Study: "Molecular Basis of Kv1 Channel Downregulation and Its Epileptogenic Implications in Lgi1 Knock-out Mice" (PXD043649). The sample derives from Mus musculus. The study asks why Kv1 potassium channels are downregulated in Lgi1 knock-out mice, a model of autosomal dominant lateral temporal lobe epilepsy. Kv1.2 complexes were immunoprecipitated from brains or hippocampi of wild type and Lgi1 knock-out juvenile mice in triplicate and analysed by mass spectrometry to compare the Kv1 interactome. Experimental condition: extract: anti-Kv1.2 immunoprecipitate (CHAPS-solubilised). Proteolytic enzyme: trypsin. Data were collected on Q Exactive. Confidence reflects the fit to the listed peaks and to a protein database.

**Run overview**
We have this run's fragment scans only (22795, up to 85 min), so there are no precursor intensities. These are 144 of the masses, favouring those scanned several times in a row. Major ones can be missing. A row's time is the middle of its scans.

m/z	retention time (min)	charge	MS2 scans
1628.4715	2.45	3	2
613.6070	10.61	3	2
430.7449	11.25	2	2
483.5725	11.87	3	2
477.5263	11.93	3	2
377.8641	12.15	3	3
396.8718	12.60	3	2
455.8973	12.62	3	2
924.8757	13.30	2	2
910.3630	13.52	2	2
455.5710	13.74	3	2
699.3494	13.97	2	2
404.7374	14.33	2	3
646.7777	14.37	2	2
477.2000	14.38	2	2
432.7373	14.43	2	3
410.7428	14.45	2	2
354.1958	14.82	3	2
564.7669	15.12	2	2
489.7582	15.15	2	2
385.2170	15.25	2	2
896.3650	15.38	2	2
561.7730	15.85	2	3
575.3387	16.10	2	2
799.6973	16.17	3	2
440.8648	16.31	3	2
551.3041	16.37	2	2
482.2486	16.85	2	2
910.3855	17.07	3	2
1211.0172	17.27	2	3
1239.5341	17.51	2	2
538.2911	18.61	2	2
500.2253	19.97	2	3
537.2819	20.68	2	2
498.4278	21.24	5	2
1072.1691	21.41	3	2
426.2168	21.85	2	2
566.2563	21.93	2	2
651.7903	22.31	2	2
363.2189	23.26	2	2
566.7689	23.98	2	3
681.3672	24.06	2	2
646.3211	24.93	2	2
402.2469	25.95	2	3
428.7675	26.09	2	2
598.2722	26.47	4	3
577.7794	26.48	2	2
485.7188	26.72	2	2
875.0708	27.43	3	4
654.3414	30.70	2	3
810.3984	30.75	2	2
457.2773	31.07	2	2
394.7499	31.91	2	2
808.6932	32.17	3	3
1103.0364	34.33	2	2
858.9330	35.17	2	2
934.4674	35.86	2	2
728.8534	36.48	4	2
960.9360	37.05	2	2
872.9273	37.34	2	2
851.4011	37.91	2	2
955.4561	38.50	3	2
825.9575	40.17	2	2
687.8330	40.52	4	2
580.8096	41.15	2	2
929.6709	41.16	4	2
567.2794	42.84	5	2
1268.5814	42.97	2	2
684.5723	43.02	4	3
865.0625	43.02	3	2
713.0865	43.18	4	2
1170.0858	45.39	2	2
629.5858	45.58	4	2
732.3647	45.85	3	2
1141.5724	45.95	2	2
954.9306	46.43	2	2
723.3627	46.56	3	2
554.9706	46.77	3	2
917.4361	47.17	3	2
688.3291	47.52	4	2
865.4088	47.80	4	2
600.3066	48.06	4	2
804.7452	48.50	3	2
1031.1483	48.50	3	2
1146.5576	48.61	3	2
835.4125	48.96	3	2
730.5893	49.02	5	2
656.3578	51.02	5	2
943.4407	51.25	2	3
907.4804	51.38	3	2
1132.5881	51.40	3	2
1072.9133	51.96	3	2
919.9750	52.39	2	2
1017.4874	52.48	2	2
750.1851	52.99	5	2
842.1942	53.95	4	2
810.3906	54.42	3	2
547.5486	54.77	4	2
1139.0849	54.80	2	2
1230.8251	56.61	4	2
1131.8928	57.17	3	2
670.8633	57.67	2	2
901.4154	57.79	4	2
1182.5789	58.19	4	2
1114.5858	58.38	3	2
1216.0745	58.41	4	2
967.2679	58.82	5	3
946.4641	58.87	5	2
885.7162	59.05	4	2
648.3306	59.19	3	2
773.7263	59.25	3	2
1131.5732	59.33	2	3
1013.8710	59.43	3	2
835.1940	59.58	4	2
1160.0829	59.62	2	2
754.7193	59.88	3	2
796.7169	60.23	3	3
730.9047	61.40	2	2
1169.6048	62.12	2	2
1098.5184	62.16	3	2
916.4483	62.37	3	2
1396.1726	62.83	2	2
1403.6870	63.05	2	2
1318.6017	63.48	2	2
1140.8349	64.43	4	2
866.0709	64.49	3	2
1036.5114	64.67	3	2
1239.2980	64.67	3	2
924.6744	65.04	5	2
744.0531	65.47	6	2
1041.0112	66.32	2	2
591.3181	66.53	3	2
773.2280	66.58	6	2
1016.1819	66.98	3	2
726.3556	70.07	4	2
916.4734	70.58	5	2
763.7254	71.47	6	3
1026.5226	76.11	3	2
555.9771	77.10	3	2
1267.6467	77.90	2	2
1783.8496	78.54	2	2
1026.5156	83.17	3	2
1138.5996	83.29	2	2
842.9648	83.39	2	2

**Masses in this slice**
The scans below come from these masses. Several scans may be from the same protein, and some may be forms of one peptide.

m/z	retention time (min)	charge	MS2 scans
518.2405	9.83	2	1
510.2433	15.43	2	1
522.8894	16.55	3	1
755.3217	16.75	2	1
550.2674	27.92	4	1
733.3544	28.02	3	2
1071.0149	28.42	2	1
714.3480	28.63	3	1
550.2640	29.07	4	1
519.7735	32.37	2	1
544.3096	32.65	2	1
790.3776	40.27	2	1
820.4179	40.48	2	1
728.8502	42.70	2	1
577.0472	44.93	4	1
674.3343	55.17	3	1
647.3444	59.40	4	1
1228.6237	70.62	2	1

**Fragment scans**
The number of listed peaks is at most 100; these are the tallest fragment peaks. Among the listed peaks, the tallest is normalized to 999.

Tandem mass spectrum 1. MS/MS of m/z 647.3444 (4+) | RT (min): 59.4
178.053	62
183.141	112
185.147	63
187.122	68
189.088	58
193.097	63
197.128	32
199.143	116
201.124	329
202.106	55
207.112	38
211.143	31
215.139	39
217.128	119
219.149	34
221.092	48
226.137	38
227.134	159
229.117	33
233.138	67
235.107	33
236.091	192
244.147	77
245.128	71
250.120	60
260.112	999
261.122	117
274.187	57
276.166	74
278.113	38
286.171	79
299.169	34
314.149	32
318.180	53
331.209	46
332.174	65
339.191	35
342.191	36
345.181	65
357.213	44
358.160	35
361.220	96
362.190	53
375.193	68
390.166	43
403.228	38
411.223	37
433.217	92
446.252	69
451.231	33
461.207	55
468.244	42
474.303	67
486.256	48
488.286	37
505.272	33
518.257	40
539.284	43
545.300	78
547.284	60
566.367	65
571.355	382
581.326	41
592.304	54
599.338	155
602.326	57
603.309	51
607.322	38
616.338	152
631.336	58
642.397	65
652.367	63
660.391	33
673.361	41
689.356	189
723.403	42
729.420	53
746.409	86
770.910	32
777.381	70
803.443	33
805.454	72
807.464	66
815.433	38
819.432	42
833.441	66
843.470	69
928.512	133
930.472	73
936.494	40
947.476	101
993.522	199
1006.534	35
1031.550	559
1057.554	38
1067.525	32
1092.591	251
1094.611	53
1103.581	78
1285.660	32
Annotated peaks: y2 +VR = 274.187 | y3 +S = 361.220 | y4 +I = 474.303 | y5 +P = 571.355 | y6 +A = 642.397 | y7 +Y = 805.454 | y7^2 = 403.228 | y9 +PE = 1031.550 | y13^2 = 770.910 | y14^2 +P = 819.432 | b3 +KDL = 357.213 | b4 +E = 486.256 | b5 +L = 599.338 | b6 +F = 746.409 | b7 +S = 833.441 | b8 +N = 947.476 | b4-H2O = 468.244 | b5-H2O = 581.326 | b7-H2O = 815.433 | int. DLE = 358.160 | int. PEY = 390.166 | int. KPEY = 518.257 | int. PFSFK = 607.322
Sequences that fit:
#1 KDLELFSNPFSFKPEYAPISVR via the M+2 peak - 99%
Source protein: EPM2A-interacting protein 1 (Epm2aip1, Q8VEH5)

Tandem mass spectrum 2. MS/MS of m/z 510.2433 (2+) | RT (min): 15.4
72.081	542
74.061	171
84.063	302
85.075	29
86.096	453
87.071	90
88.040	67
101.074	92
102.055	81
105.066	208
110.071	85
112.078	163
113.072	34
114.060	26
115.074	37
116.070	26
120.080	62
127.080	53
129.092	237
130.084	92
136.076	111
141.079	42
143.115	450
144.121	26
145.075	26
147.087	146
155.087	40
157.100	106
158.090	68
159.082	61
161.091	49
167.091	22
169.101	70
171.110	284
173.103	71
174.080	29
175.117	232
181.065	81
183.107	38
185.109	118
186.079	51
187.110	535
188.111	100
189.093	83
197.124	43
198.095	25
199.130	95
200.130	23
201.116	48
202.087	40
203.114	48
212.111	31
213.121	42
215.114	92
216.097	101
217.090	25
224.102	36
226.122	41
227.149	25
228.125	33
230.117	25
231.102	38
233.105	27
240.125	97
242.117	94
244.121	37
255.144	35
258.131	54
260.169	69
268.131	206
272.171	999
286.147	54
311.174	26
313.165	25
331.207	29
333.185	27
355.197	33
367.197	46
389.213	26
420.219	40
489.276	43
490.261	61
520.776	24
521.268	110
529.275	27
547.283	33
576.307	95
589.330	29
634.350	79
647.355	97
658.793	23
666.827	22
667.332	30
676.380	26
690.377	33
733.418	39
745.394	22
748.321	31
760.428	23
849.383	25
Annotated peaks: y1 +R = 175.117 | y2 +P = 272.171 | y7 = 849.383 | b2 +VA = 171.110 | b7 = 748.321 | y1-NH3 = 158.090 | y2-NH3 = 255.144 | b4-H2O = 355.197 | a2 = 143.115 | Imm-V = 72.081 | Imm-T = 74.061 | Imm-D = 88.040 | Imm-E = 102.055
Sequences that fit:
#1 VATTEMDPR - 80%
Source protein: EPM2A-interacting protein 1 (Epm2aip1, Q8VEH5), if the peptide is right

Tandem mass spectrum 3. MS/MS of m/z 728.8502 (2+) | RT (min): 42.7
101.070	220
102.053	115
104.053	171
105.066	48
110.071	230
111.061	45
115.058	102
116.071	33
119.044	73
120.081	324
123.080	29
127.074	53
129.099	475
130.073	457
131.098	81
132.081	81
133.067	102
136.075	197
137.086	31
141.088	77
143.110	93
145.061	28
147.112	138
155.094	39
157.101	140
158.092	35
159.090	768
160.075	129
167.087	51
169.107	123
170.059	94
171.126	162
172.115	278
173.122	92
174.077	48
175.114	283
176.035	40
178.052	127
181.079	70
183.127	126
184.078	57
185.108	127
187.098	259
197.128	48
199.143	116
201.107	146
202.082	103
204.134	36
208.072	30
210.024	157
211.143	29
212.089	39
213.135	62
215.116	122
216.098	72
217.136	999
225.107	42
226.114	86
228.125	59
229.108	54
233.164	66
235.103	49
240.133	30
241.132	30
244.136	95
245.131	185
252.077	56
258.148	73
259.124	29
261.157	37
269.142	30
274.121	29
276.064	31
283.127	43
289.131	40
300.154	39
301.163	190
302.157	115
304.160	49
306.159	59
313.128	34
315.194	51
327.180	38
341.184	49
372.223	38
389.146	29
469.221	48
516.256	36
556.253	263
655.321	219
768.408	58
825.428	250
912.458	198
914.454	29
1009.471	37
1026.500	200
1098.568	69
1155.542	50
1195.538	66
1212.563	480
Annotated peaks: y2 +MR = 306.159 | y3 +Y = 469.221 | y4 +S = 556.253 | y5 +V = 655.321 | y6 +L = 768.408 | y7 +G = 825.428 | y8 +S = 912.458 | y9 +N = 1026.500 | y10 +E = 1155.542 | y11 +G = 1212.563 | b2 +MI = 245.131 | y1-NH3 = 158.092 | y2-NH3 = 289.131 | y9-NH3 = 1009.471 | y11-NH3 = 1195.538 | a2 = 217.136 | int. IGE = 300.154 | Imm-M = 104.053 | Imm-Y = 136.075
Sequences that fit:
#1 MIGENSGLVSYMR - 99%
Source protein: EPM2A-interacting protein 1 (Epm2aip1, Q8VEH5)

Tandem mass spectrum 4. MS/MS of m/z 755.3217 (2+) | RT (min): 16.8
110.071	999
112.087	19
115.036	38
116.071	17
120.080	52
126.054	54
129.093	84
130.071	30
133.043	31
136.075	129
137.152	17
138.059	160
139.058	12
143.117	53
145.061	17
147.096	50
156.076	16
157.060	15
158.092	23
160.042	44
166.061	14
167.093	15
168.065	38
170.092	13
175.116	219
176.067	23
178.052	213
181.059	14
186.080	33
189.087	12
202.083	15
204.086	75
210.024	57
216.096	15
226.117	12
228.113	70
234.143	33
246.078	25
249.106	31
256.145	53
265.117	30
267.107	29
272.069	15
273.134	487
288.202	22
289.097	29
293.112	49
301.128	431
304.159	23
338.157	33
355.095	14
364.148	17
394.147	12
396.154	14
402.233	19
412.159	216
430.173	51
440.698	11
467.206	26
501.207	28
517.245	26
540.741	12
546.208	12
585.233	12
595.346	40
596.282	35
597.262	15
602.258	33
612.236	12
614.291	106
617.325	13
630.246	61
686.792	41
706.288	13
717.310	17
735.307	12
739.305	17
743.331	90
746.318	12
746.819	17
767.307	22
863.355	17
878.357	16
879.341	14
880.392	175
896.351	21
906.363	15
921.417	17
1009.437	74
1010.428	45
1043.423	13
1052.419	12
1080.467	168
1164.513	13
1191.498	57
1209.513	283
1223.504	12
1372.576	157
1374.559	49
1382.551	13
Annotated peaks: y1 +R = 175.116 | y2 +E = 304.159 | y4 +FY = 614.291 | y5 +E = 743.331 | y6 +H = 880.392 | y6^2 = 440.698 | y7 +E = 1009.437 | y8 +A = 1080.467 | y8^2 = 540.741 | y9 +E = 1209.513 | y10 +Y = 1372.576 | y10^2 = 686.792 | b2 +HY = 301.128 | b3 +E = 430.173 | b4 +A = 501.207 | b5 +E = 630.246 | b6 +H = 767.307 | b7 +E = 896.351 | b8 +F = 1043.423 | y1-NH3 = 158.092 | y4-H2O = 596.282 | y4-NH3 = 597.262 | y6-NH3 = 863.355 | y9-H2O = 1191.498 | b3-H2O = 412.159 | b5-H2O = 612.236 | a2 = 273.134 | a5 = 602.258 | precursor-H2O^2 = 746.318 | precursor-NH3^2 = 746.819 | int. YE-CO = 265.117 | int. EH = 267.107 | int. YE = 293.112 | int. YEA = 364.148 | Imm-H = 110.071 | Imm-R-NH3 = 112.087 | Imm-F = 120.080 | Imm-Y = 136.075
Sequences that fit:
#1 HYEAEHEFYER - 99%
Source protein: EPM2A-interacting protein 1 (Epm2aip1, Q8VEH5)

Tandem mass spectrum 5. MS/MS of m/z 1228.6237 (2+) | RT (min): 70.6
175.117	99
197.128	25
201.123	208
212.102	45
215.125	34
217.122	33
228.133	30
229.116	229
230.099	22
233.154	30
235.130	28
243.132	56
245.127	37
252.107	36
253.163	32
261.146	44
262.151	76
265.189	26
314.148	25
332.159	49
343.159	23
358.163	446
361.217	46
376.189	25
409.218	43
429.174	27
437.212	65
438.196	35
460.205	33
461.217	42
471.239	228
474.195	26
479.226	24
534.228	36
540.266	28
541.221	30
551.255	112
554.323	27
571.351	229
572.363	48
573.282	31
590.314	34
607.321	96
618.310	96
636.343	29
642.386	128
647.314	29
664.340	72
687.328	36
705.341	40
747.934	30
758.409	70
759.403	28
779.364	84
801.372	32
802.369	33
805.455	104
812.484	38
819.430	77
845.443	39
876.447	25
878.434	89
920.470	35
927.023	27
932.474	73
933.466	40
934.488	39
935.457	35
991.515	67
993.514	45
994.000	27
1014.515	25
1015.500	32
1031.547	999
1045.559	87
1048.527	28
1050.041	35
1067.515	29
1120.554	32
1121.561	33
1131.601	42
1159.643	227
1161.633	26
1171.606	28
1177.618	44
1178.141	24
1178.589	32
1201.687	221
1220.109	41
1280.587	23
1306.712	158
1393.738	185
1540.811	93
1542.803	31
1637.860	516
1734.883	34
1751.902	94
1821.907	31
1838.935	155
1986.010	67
Annotated peaks: y1 +R = 175.117 | y3 +SV = 361.217 | y5 +PI = 571.351 | y6 +A = 642.386 | y7 +Y = 805.455 | y8 +E = 934.488 | y9 +P = 1031.547 | y10 +K = 1159.643 | y11 +F = 1306.712 | y12 +S = 1393.738 | y13 +F = 1540.811 | y14 +P = 1637.860 | y14^2 = 819.430 | y15 +N = 1751.902 | y15^2 = 876.447 | y16 +S = 1838.935 | y17 +F = 1986.010 | y17^2 = 993.514 | y18^2 +L = 1050.041 | b2 +DL = 229.116 | b3 +E = 358.163 | b4 +L = 471.239 | b5 +F = 618.310 | b6 +S = 705.341 | b18^2 = 1048.527 | y5-NH3 = 554.323 | y9-NH3 = 1014.515 | y15-NH3 = 1734.883 | y16-NH3 = 1821.907 | b6-H2O = 687.328 | b7-H2O = 801.372 | b7-NH3 = 802.369 | b11-NH3 = 1280.587 | a2 = 201.123 | a5 = 590.314 | precursor-NH3^2 = 1220.109 | int. NP = 212.102 | int. LE = 243.132 | int. PF = 245.127 | int. PFS-H2O = 314.148 | int. PFS = 332.159 | int. PFSF = 479.226 | int. PFSFK = 607.321
Sequences that fit:
#1 DLELFSNPFSFKPEYAPISVR - 98%
Source protein: EPM2A-interacting protein 1 (Epm2aip1, Q8VEH5)

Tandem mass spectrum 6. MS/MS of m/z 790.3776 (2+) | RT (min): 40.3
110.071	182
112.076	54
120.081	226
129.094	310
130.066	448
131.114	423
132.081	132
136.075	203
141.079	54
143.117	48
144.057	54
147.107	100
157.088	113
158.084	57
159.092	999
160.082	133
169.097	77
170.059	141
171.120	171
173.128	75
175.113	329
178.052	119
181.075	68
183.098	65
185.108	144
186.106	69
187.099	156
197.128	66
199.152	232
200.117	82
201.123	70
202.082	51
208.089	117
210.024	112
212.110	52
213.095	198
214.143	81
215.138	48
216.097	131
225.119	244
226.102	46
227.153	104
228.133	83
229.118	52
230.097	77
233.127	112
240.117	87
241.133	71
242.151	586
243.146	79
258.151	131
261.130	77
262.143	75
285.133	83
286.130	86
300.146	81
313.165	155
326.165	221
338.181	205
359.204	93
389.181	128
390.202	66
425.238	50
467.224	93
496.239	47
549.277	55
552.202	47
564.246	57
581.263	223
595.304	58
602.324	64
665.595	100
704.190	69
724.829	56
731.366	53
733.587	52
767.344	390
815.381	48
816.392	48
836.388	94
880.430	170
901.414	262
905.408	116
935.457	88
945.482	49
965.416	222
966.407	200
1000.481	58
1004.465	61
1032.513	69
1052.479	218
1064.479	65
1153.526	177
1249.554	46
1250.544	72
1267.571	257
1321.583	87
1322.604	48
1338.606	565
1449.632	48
Annotated peaks: y2 +YR = 338.181 | y3 +E = 467.224 | y4 +N = 581.263 | y5 +W = 767.344 | y6 +L = 880.430 | y7 +D[Carbamidomethyl] = 1052.479 | y8 +T = 1153.526 | y9 +N = 1267.571 | y10 +A = 1338.606 | b2 +LQ = 242.151 | y4-NH3 = 564.246 | y9-H2O = 1249.554 | y9-NH3 = 1250.544 | y10-NH3 = 1321.583 | y11-NH3 = 1449.632 | y11-H2O^2 = 724.829 | Imm-Y = 136.075 | Imm-W = 159.092
Sequences that fit:
#1 LQANTD[Carbamidomethyl]LWNEYR - 90%
Source protein: EPM2A-interacting protein 1 (Epm2aip1, Q8VEH5)

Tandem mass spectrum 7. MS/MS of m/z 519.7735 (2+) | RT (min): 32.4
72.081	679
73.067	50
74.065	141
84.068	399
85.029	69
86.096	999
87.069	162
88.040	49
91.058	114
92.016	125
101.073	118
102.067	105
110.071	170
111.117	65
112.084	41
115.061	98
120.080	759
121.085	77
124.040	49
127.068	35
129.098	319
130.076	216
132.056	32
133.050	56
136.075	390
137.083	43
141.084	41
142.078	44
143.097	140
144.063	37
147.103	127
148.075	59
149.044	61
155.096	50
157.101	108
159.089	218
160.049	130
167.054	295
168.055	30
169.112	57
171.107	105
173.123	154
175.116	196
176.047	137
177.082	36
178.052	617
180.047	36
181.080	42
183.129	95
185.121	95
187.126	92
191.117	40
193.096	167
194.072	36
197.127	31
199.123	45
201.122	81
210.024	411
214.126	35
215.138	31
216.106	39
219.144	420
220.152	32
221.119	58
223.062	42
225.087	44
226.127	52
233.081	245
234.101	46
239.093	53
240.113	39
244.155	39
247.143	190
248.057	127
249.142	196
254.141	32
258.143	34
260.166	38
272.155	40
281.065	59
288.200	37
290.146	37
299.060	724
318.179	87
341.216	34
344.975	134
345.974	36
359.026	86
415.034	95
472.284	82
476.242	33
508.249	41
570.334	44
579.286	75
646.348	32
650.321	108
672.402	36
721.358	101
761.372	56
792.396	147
Annotated peaks: y1 +R = 175.116 | y3 +FE[Carbamidomethyl] = 508.249 | y4 +A = 579.286 | y4^2 = 290.146 | y5 +A = 650.321 | y6 +A = 721.358 | y7 +A = 792.396 | b2 +VF = 247.143 | b3 +A = 318.179 | Imm-V = 72.081 | Imm-F = 120.080 | Imm-F 13C = 121.085
Sequences that fit:
#1 VFAAAAFE[Carbamidomethyl]R - 75%
Source protein: EPM2A-interacting protein 1 (Epm2aip1, Q8VEH5), if the peptide is right

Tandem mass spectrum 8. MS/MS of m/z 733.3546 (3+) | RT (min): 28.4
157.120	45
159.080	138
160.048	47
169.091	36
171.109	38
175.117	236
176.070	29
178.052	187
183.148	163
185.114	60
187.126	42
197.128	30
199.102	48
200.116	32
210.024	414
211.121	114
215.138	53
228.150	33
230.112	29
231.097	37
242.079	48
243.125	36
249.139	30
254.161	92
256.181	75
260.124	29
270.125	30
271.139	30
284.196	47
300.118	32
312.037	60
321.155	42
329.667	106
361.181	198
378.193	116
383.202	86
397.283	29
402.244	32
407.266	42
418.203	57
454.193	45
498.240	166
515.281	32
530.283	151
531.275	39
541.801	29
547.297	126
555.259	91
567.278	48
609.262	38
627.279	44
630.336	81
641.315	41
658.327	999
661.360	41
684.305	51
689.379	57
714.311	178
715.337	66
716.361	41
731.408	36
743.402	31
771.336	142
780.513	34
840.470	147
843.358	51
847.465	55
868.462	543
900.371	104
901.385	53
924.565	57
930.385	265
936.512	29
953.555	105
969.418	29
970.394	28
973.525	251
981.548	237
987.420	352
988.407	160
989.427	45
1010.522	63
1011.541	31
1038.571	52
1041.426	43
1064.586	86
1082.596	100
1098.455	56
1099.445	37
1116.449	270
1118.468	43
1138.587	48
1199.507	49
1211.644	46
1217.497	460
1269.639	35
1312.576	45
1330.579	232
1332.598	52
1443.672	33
Annotated peaks: y1 +R = 175.117 | y2 +E[Carbamidomethyl] = 361.181 | y3 +G = 418.203 | y4 +H = 555.259 | y5 +E = 684.305 | y6 +S = 771.336 | y7 +E = 900.371 | y9 +ES = 1116.449 | y10 +T = 1217.497 | y11 +L = 1330.579 | y12 +L = 1443.672 | b2 +RP = 254.161 | b3 +E = 383.202 | b5 +FQ = 658.327 | b5^2 = 329.667 | b6^2 +P = 378.193 | b7 +L = 868.462 | b8 +L = 981.548 | b9 +T = 1082.596 | b9^2 = 541.801 | b10 +E = 1211.644 | y11-H2O = 1312.576 | b5-NH3^2 = 321.155 | b9-H2O = 1064.586 | a5 = 630.336 | a7 = 840.470 | a8 = 953.555 | int. LT-H2O = 197.128 | int. LT = 215.138 | int. TE = 231.097
Sequences that fit:
#1 RPEFQPLLTESESEHGE[Carbamidomethyl]R - 20%
#2 RPEFQPLLTESESE[Carbamidomethyl]HGER - 20%
#3 RPEFQPLLTESE[Carbamidomethyl]SEHGER - 15%
#4 RPEFQPLLTESESEH[Carbamidomethyl]GER - 10%
Source protein: EPM2A-interacting protein 1 (Epm2aip1, Q8VEH5), if the peptide is right

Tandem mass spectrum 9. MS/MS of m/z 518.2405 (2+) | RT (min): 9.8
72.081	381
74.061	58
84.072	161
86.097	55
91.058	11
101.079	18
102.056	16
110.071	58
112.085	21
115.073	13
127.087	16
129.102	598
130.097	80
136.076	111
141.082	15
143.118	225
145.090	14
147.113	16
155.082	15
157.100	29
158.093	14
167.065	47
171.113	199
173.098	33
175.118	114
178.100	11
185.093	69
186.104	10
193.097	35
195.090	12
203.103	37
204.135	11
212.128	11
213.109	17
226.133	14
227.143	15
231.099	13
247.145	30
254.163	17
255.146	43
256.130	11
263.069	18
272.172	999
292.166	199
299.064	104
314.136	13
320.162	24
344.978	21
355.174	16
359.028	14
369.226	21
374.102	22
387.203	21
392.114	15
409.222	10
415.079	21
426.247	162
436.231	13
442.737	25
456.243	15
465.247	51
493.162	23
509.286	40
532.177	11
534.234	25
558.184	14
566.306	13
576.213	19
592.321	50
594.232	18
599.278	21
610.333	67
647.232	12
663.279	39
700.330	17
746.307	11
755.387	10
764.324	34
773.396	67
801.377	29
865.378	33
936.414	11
Annotated peaks: y1 +R = 175.118 | y2 +P = 272.172 | y3 +D = 387.203 | y4 +M[Oxidation] = 534.234 | y5 +E = 663.279 | y7 +TT = 865.378 | y8 +A = 936.414 | b2 +VA = 171.113 | b7 = 764.324 | y1-NH3 = 158.093 | y2-H2O = 254.163 | y2-NH3 = 255.146 | y5-CH4SO = 599.278 | y6-CH4SO = 700.330 | y7-CH4SO = 801.377 | b7-H2O = 746.307 | a2 = 143.118 | int. TT-H2O = 185.093 | int. TT = 203.103 | int. TE = 231.099 | int. M[Oxidation]D = 263.069 | int. EM[Oxidation]D-H2O = 374.102 | int. EM[Oxidation]D = 392.114 | int. TEM[Oxidation]D = 493.162 | Imm-V = 72.081 | Imm-T = 74.061 | Imm-E = 102.056
Sequences that fit:
#1 VATTEM[Oxidation]DPR - 99%
Source protein: EPM2A-interacting protein 1 (Epm2aip1, Q8VEH5)

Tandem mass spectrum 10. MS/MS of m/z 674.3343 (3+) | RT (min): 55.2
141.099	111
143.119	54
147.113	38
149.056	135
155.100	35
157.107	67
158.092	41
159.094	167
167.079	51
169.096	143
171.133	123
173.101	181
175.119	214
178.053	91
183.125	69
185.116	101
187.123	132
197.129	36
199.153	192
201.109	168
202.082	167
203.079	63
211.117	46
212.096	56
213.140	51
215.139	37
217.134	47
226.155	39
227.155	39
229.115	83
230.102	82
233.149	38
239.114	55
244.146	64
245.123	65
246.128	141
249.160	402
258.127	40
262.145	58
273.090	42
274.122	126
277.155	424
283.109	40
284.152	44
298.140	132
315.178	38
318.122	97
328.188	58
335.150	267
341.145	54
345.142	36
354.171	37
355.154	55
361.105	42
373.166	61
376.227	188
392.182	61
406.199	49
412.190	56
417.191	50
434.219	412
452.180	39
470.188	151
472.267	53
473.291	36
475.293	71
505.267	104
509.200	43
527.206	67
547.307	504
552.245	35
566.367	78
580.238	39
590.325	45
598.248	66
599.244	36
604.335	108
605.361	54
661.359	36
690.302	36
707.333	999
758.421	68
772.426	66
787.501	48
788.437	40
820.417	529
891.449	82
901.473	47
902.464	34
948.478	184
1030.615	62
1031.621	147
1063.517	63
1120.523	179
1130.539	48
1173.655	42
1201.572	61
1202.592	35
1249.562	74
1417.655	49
Annotated peaks: y1 +R = 175.119 | y2 +C[Carbamidomethyl] = 335.150 | y3 +V = 434.219 | y4 +L = 547.307 | y5 +C[Carbamidomethyl] = 707.333 | y5^2 = 354.171 | y6 +L = 820.417 | y7 +A = 891.449 | y8 +G = 948.478 | y10 +GD = 1120.523 | y11 +E = 1249.562 | y13 +PA = 1417.655 | b2 +YL = 277.155 | b3 +V = 376.227 | b4 +V = 475.293 | b5 +E = 604.335 | b7 +PA = 772.426 | b8 +E = 901.473 | b11 +GDG = 1130.539 | b12 +A = 1201.572 | y1-H2O = 157.107 | y1-NH3 = 158.092 | y2-NH3 = 318.122 | y3-NH3 = 417.191 | y5-NH3 = 690.302 | a2 = 249.160 | int. PA = 169.096 | int. LC[Carbamidomethyl]-CO = 246.128 | int. LC[Carbamidomethyl] = 274.122 | int. EPA = 298.140 | int. VVE = 328.188 | int. PAEGD = 470.188
Sequences that fit:
#1 YLVVEPAEGDGALC[Carbamidomethyl]LVC[Carbamidomethyl]R - 99%
Source protein: EPM2A-interacting protein 1 (Epm2aip1, Q8VEH5)

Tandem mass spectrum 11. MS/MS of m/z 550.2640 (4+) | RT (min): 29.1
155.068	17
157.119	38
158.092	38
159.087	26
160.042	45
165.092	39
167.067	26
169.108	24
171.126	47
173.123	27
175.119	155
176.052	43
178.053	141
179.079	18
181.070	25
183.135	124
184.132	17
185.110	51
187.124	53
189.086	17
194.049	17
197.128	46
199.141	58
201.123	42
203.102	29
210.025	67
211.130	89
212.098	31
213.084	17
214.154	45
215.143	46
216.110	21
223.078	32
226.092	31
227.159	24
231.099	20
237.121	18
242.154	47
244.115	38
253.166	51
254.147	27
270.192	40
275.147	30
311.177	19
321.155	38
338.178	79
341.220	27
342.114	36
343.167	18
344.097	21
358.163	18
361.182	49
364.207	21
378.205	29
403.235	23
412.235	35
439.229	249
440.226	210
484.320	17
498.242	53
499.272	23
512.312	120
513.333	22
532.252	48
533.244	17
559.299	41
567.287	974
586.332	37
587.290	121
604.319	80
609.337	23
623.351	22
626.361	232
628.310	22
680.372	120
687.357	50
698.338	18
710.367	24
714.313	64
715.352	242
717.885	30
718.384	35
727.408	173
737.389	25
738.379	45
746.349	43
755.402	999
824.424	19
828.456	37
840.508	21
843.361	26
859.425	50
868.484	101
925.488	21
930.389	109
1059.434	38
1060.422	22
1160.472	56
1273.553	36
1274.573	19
Annotated peaks: y1 +R = 175.119 | y3 +GE = 361.182 | y4 +H = 498.242 | y6 +SE = 714.313 | y7 +E = 843.361 | y8 +S = 930.389 | y9 +E = 1059.434 | y10 +T = 1160.472 | y11 +L = 1273.553 | b2 +[Carbamidomethyl]-RP = 311.177 | b3 +E = 440.226 | b4 +F = 587.290 | b5 +Q = 715.352 | b7 +PL = 925.488 | y1-NH3 = 158.092 | y3-H2O = 343.167 | a3 = 412.235 | a4 = 559.299 | a5 = 687.357
Sequences that fit:
#1 [Carbamidomethyl]-RPEFQPLLTESESEHGER - 70%
Source protein: EPM2A-interacting protein 1 (Epm2aip1, Q8VEH5), if the peptide is right

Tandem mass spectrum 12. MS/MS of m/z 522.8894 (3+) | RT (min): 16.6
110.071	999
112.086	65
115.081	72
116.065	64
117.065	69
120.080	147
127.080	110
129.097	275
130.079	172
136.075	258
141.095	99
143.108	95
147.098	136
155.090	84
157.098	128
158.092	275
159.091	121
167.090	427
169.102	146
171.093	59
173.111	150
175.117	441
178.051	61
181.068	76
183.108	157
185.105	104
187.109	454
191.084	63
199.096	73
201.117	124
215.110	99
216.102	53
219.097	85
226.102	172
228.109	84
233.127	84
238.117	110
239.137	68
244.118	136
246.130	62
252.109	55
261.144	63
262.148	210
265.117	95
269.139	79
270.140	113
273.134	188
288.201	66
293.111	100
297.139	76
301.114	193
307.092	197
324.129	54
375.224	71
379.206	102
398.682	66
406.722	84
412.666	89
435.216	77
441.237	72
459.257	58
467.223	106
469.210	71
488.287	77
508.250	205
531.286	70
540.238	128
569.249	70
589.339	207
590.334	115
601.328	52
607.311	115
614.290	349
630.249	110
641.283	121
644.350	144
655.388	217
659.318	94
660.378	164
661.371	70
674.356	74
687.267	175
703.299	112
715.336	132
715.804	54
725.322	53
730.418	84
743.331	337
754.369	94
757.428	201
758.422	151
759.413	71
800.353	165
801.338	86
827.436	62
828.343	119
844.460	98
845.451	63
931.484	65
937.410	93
Compared with scan 4, this peptide measures about 57.02 Da heavier. Shared peaks include scan 4's b5, y1, y4 and y5. Shifted by that mass, divided by the ion's charge: that scan's y6 to 937.410, y6^2 to 469.210, y8^2 to 569.249.
Annotated peaks: y1 +R = 175.117 | y3 +YE = 467.223 | y4 +F = 614.290 | y5 +E = 743.331 | y6 +H[Carbamidomethyl] = 937.410 | y6^2 = 469.210 | y8^2 +AE = 569.249 | b5 = 630.249 | b6^2 +H[Carbamidomethyl] = 412.666 | y1-NH3 = 158.092 | y5-H2O = 725.322 | a2 = 273.134 | Imm-H = 110.071 | Imm-R-NH3 = 112.086 | Imm-F = 120.080 | Imm-Y = 136.075
Sequences that fit:
#1 HYEAEH[Carbamidomethyl]EFYER - 70%
Source protein: EPM2A-interacting protein 1 (Epm2aip1, Q8VEH5), if the peptide is right

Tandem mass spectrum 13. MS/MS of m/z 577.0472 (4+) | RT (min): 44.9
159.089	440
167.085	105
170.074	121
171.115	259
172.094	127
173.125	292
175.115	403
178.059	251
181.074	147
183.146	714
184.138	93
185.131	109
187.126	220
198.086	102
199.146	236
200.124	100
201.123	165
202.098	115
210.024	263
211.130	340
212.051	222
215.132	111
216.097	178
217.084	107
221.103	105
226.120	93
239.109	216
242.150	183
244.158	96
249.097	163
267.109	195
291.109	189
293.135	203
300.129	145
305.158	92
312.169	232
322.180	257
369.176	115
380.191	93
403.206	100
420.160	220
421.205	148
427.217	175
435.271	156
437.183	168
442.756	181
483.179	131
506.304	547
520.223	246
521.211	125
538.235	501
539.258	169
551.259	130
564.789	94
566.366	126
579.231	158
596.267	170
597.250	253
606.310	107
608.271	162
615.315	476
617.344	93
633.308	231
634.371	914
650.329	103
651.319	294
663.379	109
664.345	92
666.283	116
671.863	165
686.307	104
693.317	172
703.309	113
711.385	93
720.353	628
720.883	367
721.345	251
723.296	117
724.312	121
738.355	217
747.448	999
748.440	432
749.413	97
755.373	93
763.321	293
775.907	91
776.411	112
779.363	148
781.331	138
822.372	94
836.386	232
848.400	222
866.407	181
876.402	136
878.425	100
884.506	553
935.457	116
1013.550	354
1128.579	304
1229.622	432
Annotated peaks: y3 +LFR = 435.271 | y4 +A = 506.304 | y5 +Q = 634.371 | y6 +L = 747.448 | y7 +H = 884.506 | y7^2 = 442.756 | y8 +E = 1013.550 | y9 +D = 1128.579 | y9^2 = 564.789 | y10 +T = 1229.622 | y10^2 = 615.315 | y11^2 +L = 671.863 | b2 +[Carbamidomethyl]-NQ = 300.129 | b3 +H = 437.183 | b4 +T = 538.235 | b5 +L = 651.319 | b6 +S = 738.355 | b7 +Q = 866.407 | y2-NH3 = 305.158 | y5-NH3 = 617.344 | y10-H2O^2 = 606.310 | y12-H2O^2 = 711.385 | y13-NH3^2 = 775.907 | b3-NH3 = 420.160 | b4-H2O = 520.223 | b4-NH3 = 521.211 | b5-H2O = 633.308 | b7-H2O = 848.400 | int. SQ-H2O = 198.086 | int. LS = 201.123 | int. SQ = 216.097 | int. LQ = 242.150 | int. EH-H2O = 249.097 | int. EH = 267.109 | int. EHL = 380.191 | int. PLTD = 427.217 | int. TDEH = 483.179 | int. PLTDEH = 693.317 | y13-NH3^2 13C = 776.411
Sequences that fit:
#1 [Carbamidomethyl]-NQHTLSQPLTDEHLQALFR - 65%
Source protein: EPM2A-interacting protein 1 (Epm2aip1, Q8VEH5), if the peptide is right

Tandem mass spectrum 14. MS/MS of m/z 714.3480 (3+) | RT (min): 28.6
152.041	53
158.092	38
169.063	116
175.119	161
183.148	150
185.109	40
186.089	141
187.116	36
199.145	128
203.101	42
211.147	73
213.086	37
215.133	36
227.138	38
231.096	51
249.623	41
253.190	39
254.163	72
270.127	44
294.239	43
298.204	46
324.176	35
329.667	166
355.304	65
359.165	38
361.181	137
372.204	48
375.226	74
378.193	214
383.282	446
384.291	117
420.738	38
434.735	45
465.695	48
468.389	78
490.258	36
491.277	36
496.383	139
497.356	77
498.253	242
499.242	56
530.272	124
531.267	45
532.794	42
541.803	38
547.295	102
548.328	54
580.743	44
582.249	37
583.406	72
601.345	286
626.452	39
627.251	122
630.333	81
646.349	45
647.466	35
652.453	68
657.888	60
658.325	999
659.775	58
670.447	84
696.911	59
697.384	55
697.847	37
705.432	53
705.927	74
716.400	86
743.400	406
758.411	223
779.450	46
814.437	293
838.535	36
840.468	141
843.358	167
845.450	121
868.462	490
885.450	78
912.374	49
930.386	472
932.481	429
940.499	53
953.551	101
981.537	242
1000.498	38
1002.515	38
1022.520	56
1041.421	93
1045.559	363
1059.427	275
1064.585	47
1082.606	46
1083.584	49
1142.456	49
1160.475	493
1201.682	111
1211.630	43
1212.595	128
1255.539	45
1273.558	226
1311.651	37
Annotated peaks: y1 +R = 175.119 | y3 +GE = 361.181 | y4^2 +H = 249.623 | y7 +ESE = 843.358 | y8 +S = 930.386 | y8^2 = 465.695 | y9 +E = 1059.427 | y10 +T = 1160.475 | y10^2 = 580.743 | y11 +L = 1273.558 | b4 = 530.272 | b5 +Q = 658.325 | b5^2 = 329.667 | b6^2 +P = 378.193 | b7 +L = 868.462 | b7^2 = 434.735 | b8 +L = 981.537 | b8^2 = 491.277 | b9^2 +T = 541.803 | b10 +E = 1211.630 | y1-NH3 = 158.092 | y8-H2O = 912.374 | y9-H2O = 1041.421 | y10-H2O = 1142.456 | y11-H2O = 1255.539 | b9-H2O = 1064.585 | b9-H2O^2 = 532.794 | a5 = 630.333 | a7 = 840.468 | a8 = 953.551 | int. TE-CO = 203.101 | int. TE-H2O = 213.086 | int. TE = 231.096
Sequences that fit:
#1 RPEFQPLLTESESEHGER - 99%
Source protein: EPM2A-interacting protein 1 (Epm2aip1, Q8VEH5)

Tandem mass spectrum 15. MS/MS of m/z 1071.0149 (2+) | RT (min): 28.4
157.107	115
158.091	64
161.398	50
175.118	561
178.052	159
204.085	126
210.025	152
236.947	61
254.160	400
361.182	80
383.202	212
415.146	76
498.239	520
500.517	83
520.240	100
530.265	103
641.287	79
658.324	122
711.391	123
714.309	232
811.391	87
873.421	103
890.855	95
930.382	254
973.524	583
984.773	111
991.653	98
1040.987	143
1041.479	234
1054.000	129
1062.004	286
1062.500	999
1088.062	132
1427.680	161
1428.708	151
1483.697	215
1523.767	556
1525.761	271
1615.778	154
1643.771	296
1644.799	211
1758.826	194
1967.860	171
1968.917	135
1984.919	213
The same neutral mass as scan 14, at another charge and at about the same time. Shared peaks include scan 14's b4, b5, y1, y3 and y8.
Annotated peaks: y1 +R = 175.118 | y3 +GE = 361.182 | y4 +H = 498.239 | y6 +SE = 714.309 | y8 +SE = 930.382 | y13 = 1483.697 | y15 +FQ = 1758.826 | y17 +PE = 1984.919 | b2 +RP = 254.160 | b3 +E = 383.202 | b4 +F = 530.265 | b5 +Q = 658.324 | b14 = 1643.771 | y1-H2O = 157.107 | y1-NH3 = 158.091 | a14 = 1615.778 | precursor-H2O^2 = 1062.004 | precursor-NH3^2 = 1062.500
Sequences that fit:
#1 RPEFQPLLTESESEHGER - 99%
Source protein: EPM2A-interacting protein 1 (Epm2aip1, Q8VEH5)

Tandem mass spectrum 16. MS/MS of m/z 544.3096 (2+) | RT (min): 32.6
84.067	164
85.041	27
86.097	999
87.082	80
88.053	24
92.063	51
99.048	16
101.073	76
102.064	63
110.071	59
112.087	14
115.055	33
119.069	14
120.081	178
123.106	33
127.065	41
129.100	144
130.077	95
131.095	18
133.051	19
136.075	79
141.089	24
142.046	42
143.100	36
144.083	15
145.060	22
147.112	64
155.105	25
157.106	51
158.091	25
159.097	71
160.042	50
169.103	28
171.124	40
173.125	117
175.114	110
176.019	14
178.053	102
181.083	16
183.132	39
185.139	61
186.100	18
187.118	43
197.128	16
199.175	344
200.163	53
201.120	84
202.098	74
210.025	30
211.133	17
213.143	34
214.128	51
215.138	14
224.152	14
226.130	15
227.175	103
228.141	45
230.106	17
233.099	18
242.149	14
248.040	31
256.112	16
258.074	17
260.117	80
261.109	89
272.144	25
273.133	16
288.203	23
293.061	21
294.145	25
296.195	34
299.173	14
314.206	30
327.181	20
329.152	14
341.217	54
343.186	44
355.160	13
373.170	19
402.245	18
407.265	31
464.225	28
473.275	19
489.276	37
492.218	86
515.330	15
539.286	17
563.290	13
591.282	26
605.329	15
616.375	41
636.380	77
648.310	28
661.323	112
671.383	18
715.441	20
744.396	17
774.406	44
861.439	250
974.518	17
Annotated peaks: y2 +LR = 288.203 | y3 +N = 402.245 | y4 +S = 489.276 | y5 +D[Carbamidomethyl] = 661.323 | y6 +I = 774.406 | y7 +S = 861.439 | y8 +L = 974.518 | b2 +IL = 227.175 | b3 +S = 314.206 | y1-NH3 = 158.091 | b3-H2O = 296.195 | int. SID[Carbamidomethyl]-H2O = 355.160 | int. SID[Carbamidomethyl] = 373.170 | Imm-L/I = 86.097 | Imm-R-NH3 = 112.087
Sequences that fit:
#1 ILSID[Carbamidomethyl]SNLR - 90%
Source protein: EPM2A-interacting protein 1 (Epm2aip1, Q8VEH5)

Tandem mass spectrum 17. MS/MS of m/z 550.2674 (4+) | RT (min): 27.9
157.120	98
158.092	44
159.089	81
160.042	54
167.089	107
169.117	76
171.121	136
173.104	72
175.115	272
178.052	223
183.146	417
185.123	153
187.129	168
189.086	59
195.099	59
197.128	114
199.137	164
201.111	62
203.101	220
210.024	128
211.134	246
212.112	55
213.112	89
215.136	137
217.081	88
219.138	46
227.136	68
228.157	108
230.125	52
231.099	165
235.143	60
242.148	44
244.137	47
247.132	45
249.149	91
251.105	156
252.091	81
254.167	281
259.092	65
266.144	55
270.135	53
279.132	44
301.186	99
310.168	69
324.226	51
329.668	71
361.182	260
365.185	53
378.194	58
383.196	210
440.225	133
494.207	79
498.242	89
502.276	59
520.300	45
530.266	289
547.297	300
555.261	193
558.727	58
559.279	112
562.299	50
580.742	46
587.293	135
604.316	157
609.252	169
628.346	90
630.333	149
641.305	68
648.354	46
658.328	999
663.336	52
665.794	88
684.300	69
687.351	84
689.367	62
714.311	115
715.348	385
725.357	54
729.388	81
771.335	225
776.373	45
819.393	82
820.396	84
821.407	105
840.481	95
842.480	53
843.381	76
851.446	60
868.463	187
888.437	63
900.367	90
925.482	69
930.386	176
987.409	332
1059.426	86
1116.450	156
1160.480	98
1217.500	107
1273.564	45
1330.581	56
Relative to scan 14, this peptide measures about 57.02 Da heavier. Recurring here: that scan's b4, b5, b5^2, b6^2, b7 and y3. Moved by the same mass, divided by the ion's charge: that scan's y8 to 987.409, y8^2 to 494.207, y9 to 1116.450, y10 to 1217.500, y10^2 to 609.252.
Annotated peaks: y3 +GER = 361.182 | y4 +H[Carbamidomethyl] = 555.261 | y5 +E = 684.300 | y6 +S = 771.335 | y8 +SE = 987.409 | y8^2 = 494.207 | y9 +E = 1116.450 | y9^2 = 558.727 | y10 +T = 1217.500 | y10^2 = 609.252 | y11 +L = 1330.581 | y11^2 = 665.794 | b4 = 530.266 | b5 +Q = 658.328 | b5^2 = 329.668 | b6^2 +P = 378.194 | b7 +L = 868.463 | y1-NH3 = 158.092 | b5-NH3 = 641.305 | a4 = 502.276 | a5 = 630.333 | int. PLL = 324.226
Sequences that fit:
#1 RPEFQPLLTESESEH[Carbamidomethyl]GER - 55%
#2 RPEFQPLLTESESE[Carbamidomethyl]HGER - 10%
#3 RPEFQPLLTESESEHGE[Carbamidomethyl]R - 5%
Source protein: EPM2A-interacting protein 1 (Epm2aip1, Q8VEH5), if the peptide is right

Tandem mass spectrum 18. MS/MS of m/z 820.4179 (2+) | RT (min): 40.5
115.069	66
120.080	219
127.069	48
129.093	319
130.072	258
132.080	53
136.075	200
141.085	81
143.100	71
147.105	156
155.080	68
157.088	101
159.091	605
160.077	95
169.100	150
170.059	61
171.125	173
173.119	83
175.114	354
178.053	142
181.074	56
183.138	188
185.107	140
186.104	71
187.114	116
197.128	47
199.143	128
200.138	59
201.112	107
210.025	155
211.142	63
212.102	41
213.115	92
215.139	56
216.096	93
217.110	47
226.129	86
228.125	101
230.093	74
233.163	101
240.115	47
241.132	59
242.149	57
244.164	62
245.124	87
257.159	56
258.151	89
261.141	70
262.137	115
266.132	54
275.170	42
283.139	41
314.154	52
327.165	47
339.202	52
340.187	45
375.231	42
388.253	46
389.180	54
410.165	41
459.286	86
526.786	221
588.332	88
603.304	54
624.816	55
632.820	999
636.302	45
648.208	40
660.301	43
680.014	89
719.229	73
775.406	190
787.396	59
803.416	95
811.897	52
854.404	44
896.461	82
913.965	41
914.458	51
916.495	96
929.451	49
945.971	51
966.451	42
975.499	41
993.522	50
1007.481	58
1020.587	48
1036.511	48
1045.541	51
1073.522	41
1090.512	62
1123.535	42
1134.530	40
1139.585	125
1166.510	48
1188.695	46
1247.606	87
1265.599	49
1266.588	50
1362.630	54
Annotated peaks: y3 +ISR = 375.231 | y7 = 896.461 | y8^2 +R = 526.786 | y10^2 +PD = 632.820 | b9 = 1166.510 | b10 +V = 1265.599 | y2-NH3 = 245.124 | y11-NH3 = 1362.630 | b10-H2O = 1247.606 | a2 = 233.163 | precursor-NH3^2 = 811.897 | int. PDRYQ = 660.301 | Imm-F = 120.080 | Imm-Y = 136.075
Sequences that fit:
#1 IFDPDRYQMVISR - 90%
Source protein: EPM2A-interacting protein 1 (Epm2aip1, Q8VEH5)

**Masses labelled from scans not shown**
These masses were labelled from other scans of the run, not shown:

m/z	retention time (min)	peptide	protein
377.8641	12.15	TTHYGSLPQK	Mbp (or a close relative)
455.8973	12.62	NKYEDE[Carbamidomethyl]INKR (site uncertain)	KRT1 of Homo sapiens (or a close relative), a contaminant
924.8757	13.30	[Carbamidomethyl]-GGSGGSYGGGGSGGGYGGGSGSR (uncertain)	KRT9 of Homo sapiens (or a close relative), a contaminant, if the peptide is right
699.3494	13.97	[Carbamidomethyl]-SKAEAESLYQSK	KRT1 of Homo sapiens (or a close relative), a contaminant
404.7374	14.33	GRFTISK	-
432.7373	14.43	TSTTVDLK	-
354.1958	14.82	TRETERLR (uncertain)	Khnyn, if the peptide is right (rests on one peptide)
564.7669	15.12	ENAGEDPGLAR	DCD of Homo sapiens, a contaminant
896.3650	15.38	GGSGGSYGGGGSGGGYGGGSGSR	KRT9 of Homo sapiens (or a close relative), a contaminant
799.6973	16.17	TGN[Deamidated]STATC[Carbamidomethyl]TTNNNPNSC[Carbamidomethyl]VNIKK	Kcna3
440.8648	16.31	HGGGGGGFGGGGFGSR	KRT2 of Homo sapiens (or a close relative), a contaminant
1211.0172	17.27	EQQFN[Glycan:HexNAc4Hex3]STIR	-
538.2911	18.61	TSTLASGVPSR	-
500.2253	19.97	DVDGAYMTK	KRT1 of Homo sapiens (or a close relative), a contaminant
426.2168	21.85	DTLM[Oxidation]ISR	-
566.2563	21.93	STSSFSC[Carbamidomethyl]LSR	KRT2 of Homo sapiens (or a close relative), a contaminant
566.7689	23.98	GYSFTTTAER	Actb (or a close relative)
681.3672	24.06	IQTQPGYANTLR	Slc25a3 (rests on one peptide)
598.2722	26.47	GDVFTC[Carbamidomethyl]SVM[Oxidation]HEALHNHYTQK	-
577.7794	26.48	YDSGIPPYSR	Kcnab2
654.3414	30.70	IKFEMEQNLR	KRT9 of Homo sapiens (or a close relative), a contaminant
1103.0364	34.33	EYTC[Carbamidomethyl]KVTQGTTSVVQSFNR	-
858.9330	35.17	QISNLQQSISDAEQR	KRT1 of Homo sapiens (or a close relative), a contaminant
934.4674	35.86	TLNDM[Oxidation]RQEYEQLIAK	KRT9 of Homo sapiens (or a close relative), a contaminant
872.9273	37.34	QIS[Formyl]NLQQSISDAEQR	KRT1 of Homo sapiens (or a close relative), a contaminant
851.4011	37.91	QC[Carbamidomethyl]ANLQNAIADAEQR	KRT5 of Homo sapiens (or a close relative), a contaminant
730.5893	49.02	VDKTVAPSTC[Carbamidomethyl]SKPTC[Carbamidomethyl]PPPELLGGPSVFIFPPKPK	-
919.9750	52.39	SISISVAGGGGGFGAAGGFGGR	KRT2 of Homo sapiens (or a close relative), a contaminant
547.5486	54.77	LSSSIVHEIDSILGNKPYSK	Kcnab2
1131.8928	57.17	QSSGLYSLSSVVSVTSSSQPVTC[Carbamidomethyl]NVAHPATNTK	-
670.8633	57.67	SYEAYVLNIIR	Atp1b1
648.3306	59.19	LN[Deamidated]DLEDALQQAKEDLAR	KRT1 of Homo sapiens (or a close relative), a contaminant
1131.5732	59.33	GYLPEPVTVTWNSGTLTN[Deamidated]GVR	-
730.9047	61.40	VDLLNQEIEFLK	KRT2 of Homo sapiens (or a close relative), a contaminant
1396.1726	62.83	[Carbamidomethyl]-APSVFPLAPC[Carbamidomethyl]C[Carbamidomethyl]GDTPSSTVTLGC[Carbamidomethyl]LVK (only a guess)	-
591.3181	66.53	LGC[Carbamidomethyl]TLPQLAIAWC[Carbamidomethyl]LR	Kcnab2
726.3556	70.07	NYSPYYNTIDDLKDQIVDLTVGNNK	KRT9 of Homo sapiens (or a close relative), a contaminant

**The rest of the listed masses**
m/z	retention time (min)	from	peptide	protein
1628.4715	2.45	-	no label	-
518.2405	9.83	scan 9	VATTEM[Oxidation]DPR	Epm2aip1
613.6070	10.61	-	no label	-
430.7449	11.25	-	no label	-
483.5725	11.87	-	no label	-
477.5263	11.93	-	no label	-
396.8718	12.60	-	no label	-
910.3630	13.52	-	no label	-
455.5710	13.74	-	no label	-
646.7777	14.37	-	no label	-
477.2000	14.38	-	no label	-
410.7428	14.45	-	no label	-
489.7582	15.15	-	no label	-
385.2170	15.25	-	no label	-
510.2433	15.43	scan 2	VATTEMDPR (uncertain)	Epm2aip1, if the peptide is right
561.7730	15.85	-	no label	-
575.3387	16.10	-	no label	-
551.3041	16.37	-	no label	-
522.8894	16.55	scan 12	HYEAEH[Carbamidomethyl]EFYER (uncertain)	Epm2aip1, if the peptide is right
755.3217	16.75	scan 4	HYEAEHEFYER	Epm2aip1
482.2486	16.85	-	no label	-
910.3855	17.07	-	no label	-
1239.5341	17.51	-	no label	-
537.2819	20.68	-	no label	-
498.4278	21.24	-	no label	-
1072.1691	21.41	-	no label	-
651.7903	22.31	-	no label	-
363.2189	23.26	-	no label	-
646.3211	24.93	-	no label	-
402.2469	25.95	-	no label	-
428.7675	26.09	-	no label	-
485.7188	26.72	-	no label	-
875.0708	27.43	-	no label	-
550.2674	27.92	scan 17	RPEFQPLLTESESEH[Carbamidomethyl]GER (uncertain)	Epm2aip1, if the peptide is right
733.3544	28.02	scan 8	RPEFQPLLTESESEHGE[Carbamidomethyl]R (only a guess)	Epm2aip1, if the peptide is right
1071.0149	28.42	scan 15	RPEFQPLLTESESEHGER	Epm2aip1
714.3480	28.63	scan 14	RPEFQPLLTESESEHGER	Epm2aip1
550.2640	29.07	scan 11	[Carbamidomethyl]-RPEFQPLLTESESEHGER (uncertain)	Epm2aip1, if the peptide is right
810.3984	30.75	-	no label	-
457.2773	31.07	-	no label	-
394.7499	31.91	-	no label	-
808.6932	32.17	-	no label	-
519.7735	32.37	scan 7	VFAAAAFE[Carbamidomethyl]R (uncertain)	Epm2aip1, if the peptide is right
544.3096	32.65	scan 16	ILSID[Carbamidomethyl]SNLR	Epm2aip1
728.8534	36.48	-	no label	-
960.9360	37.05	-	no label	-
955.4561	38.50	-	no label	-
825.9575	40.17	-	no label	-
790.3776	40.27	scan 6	LQANTD[Carbamidomethyl]LWNEYR	Epm2aip1
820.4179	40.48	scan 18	IFDPDRYQMVISR	Epm2aip1
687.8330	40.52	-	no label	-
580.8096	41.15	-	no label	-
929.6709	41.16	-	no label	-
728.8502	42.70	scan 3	MIGENSGLVSYMR	Epm2aip1
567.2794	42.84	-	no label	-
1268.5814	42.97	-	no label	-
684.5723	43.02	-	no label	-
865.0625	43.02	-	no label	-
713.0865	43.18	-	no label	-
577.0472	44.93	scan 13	[Carbamidomethyl]-NQHTLSQPLTDEHLQALFR (uncertain)	Epm2aip1, if the peptide is right
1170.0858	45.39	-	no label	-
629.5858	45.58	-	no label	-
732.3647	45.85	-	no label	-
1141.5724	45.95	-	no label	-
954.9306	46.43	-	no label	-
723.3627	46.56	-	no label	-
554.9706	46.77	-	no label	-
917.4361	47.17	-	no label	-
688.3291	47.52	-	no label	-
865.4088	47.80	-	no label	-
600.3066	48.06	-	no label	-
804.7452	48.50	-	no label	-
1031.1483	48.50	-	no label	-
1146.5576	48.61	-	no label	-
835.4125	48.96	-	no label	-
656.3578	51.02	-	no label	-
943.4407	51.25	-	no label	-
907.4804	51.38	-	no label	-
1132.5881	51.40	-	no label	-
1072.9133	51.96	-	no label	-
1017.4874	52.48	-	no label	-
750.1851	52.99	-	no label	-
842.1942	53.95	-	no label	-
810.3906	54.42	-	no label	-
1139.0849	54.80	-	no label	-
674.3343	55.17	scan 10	YLVVEPAEGDGALC[Carbamidomethyl]LVC[Carbamidomethyl]R	Epm2aip1
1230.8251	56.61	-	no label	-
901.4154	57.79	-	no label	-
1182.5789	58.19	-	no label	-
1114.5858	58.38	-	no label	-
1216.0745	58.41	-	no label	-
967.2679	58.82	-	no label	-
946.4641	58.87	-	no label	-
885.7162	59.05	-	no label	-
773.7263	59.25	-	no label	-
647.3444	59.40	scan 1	KDLELFSNPFSFKPEYAPISVR via the M+2 peak	Epm2aip1
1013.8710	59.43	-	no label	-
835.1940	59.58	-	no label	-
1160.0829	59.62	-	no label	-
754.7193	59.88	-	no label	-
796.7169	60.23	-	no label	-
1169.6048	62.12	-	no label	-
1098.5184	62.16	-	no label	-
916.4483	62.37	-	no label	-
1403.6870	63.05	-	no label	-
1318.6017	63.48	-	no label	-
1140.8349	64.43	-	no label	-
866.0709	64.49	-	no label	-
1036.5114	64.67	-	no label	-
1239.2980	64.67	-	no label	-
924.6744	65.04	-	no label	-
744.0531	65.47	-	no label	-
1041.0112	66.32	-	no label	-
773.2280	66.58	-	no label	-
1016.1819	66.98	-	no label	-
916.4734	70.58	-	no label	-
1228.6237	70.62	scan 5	DLELFSNPFSFKPEYAPISVR	Epm2aip1
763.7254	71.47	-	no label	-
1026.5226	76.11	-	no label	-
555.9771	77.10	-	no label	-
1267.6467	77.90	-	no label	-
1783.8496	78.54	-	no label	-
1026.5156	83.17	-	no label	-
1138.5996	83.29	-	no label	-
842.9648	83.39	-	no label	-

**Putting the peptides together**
- Scans 1, 3, 4, 5, 6, 9, 10, 14, 15, 16 and 18: 10 peptides of EPM2A-interacting protein 1 (Epm2aip1, Q8VEH5). These scans cover residues 26-43, 57-67, 155-163, 253-265, 316-333, 455-467, 484-505, 511-522 and 587-595 of its 606 residues. Scans 2, 7, 8, 11, 12, 13 and 17 may belong here too.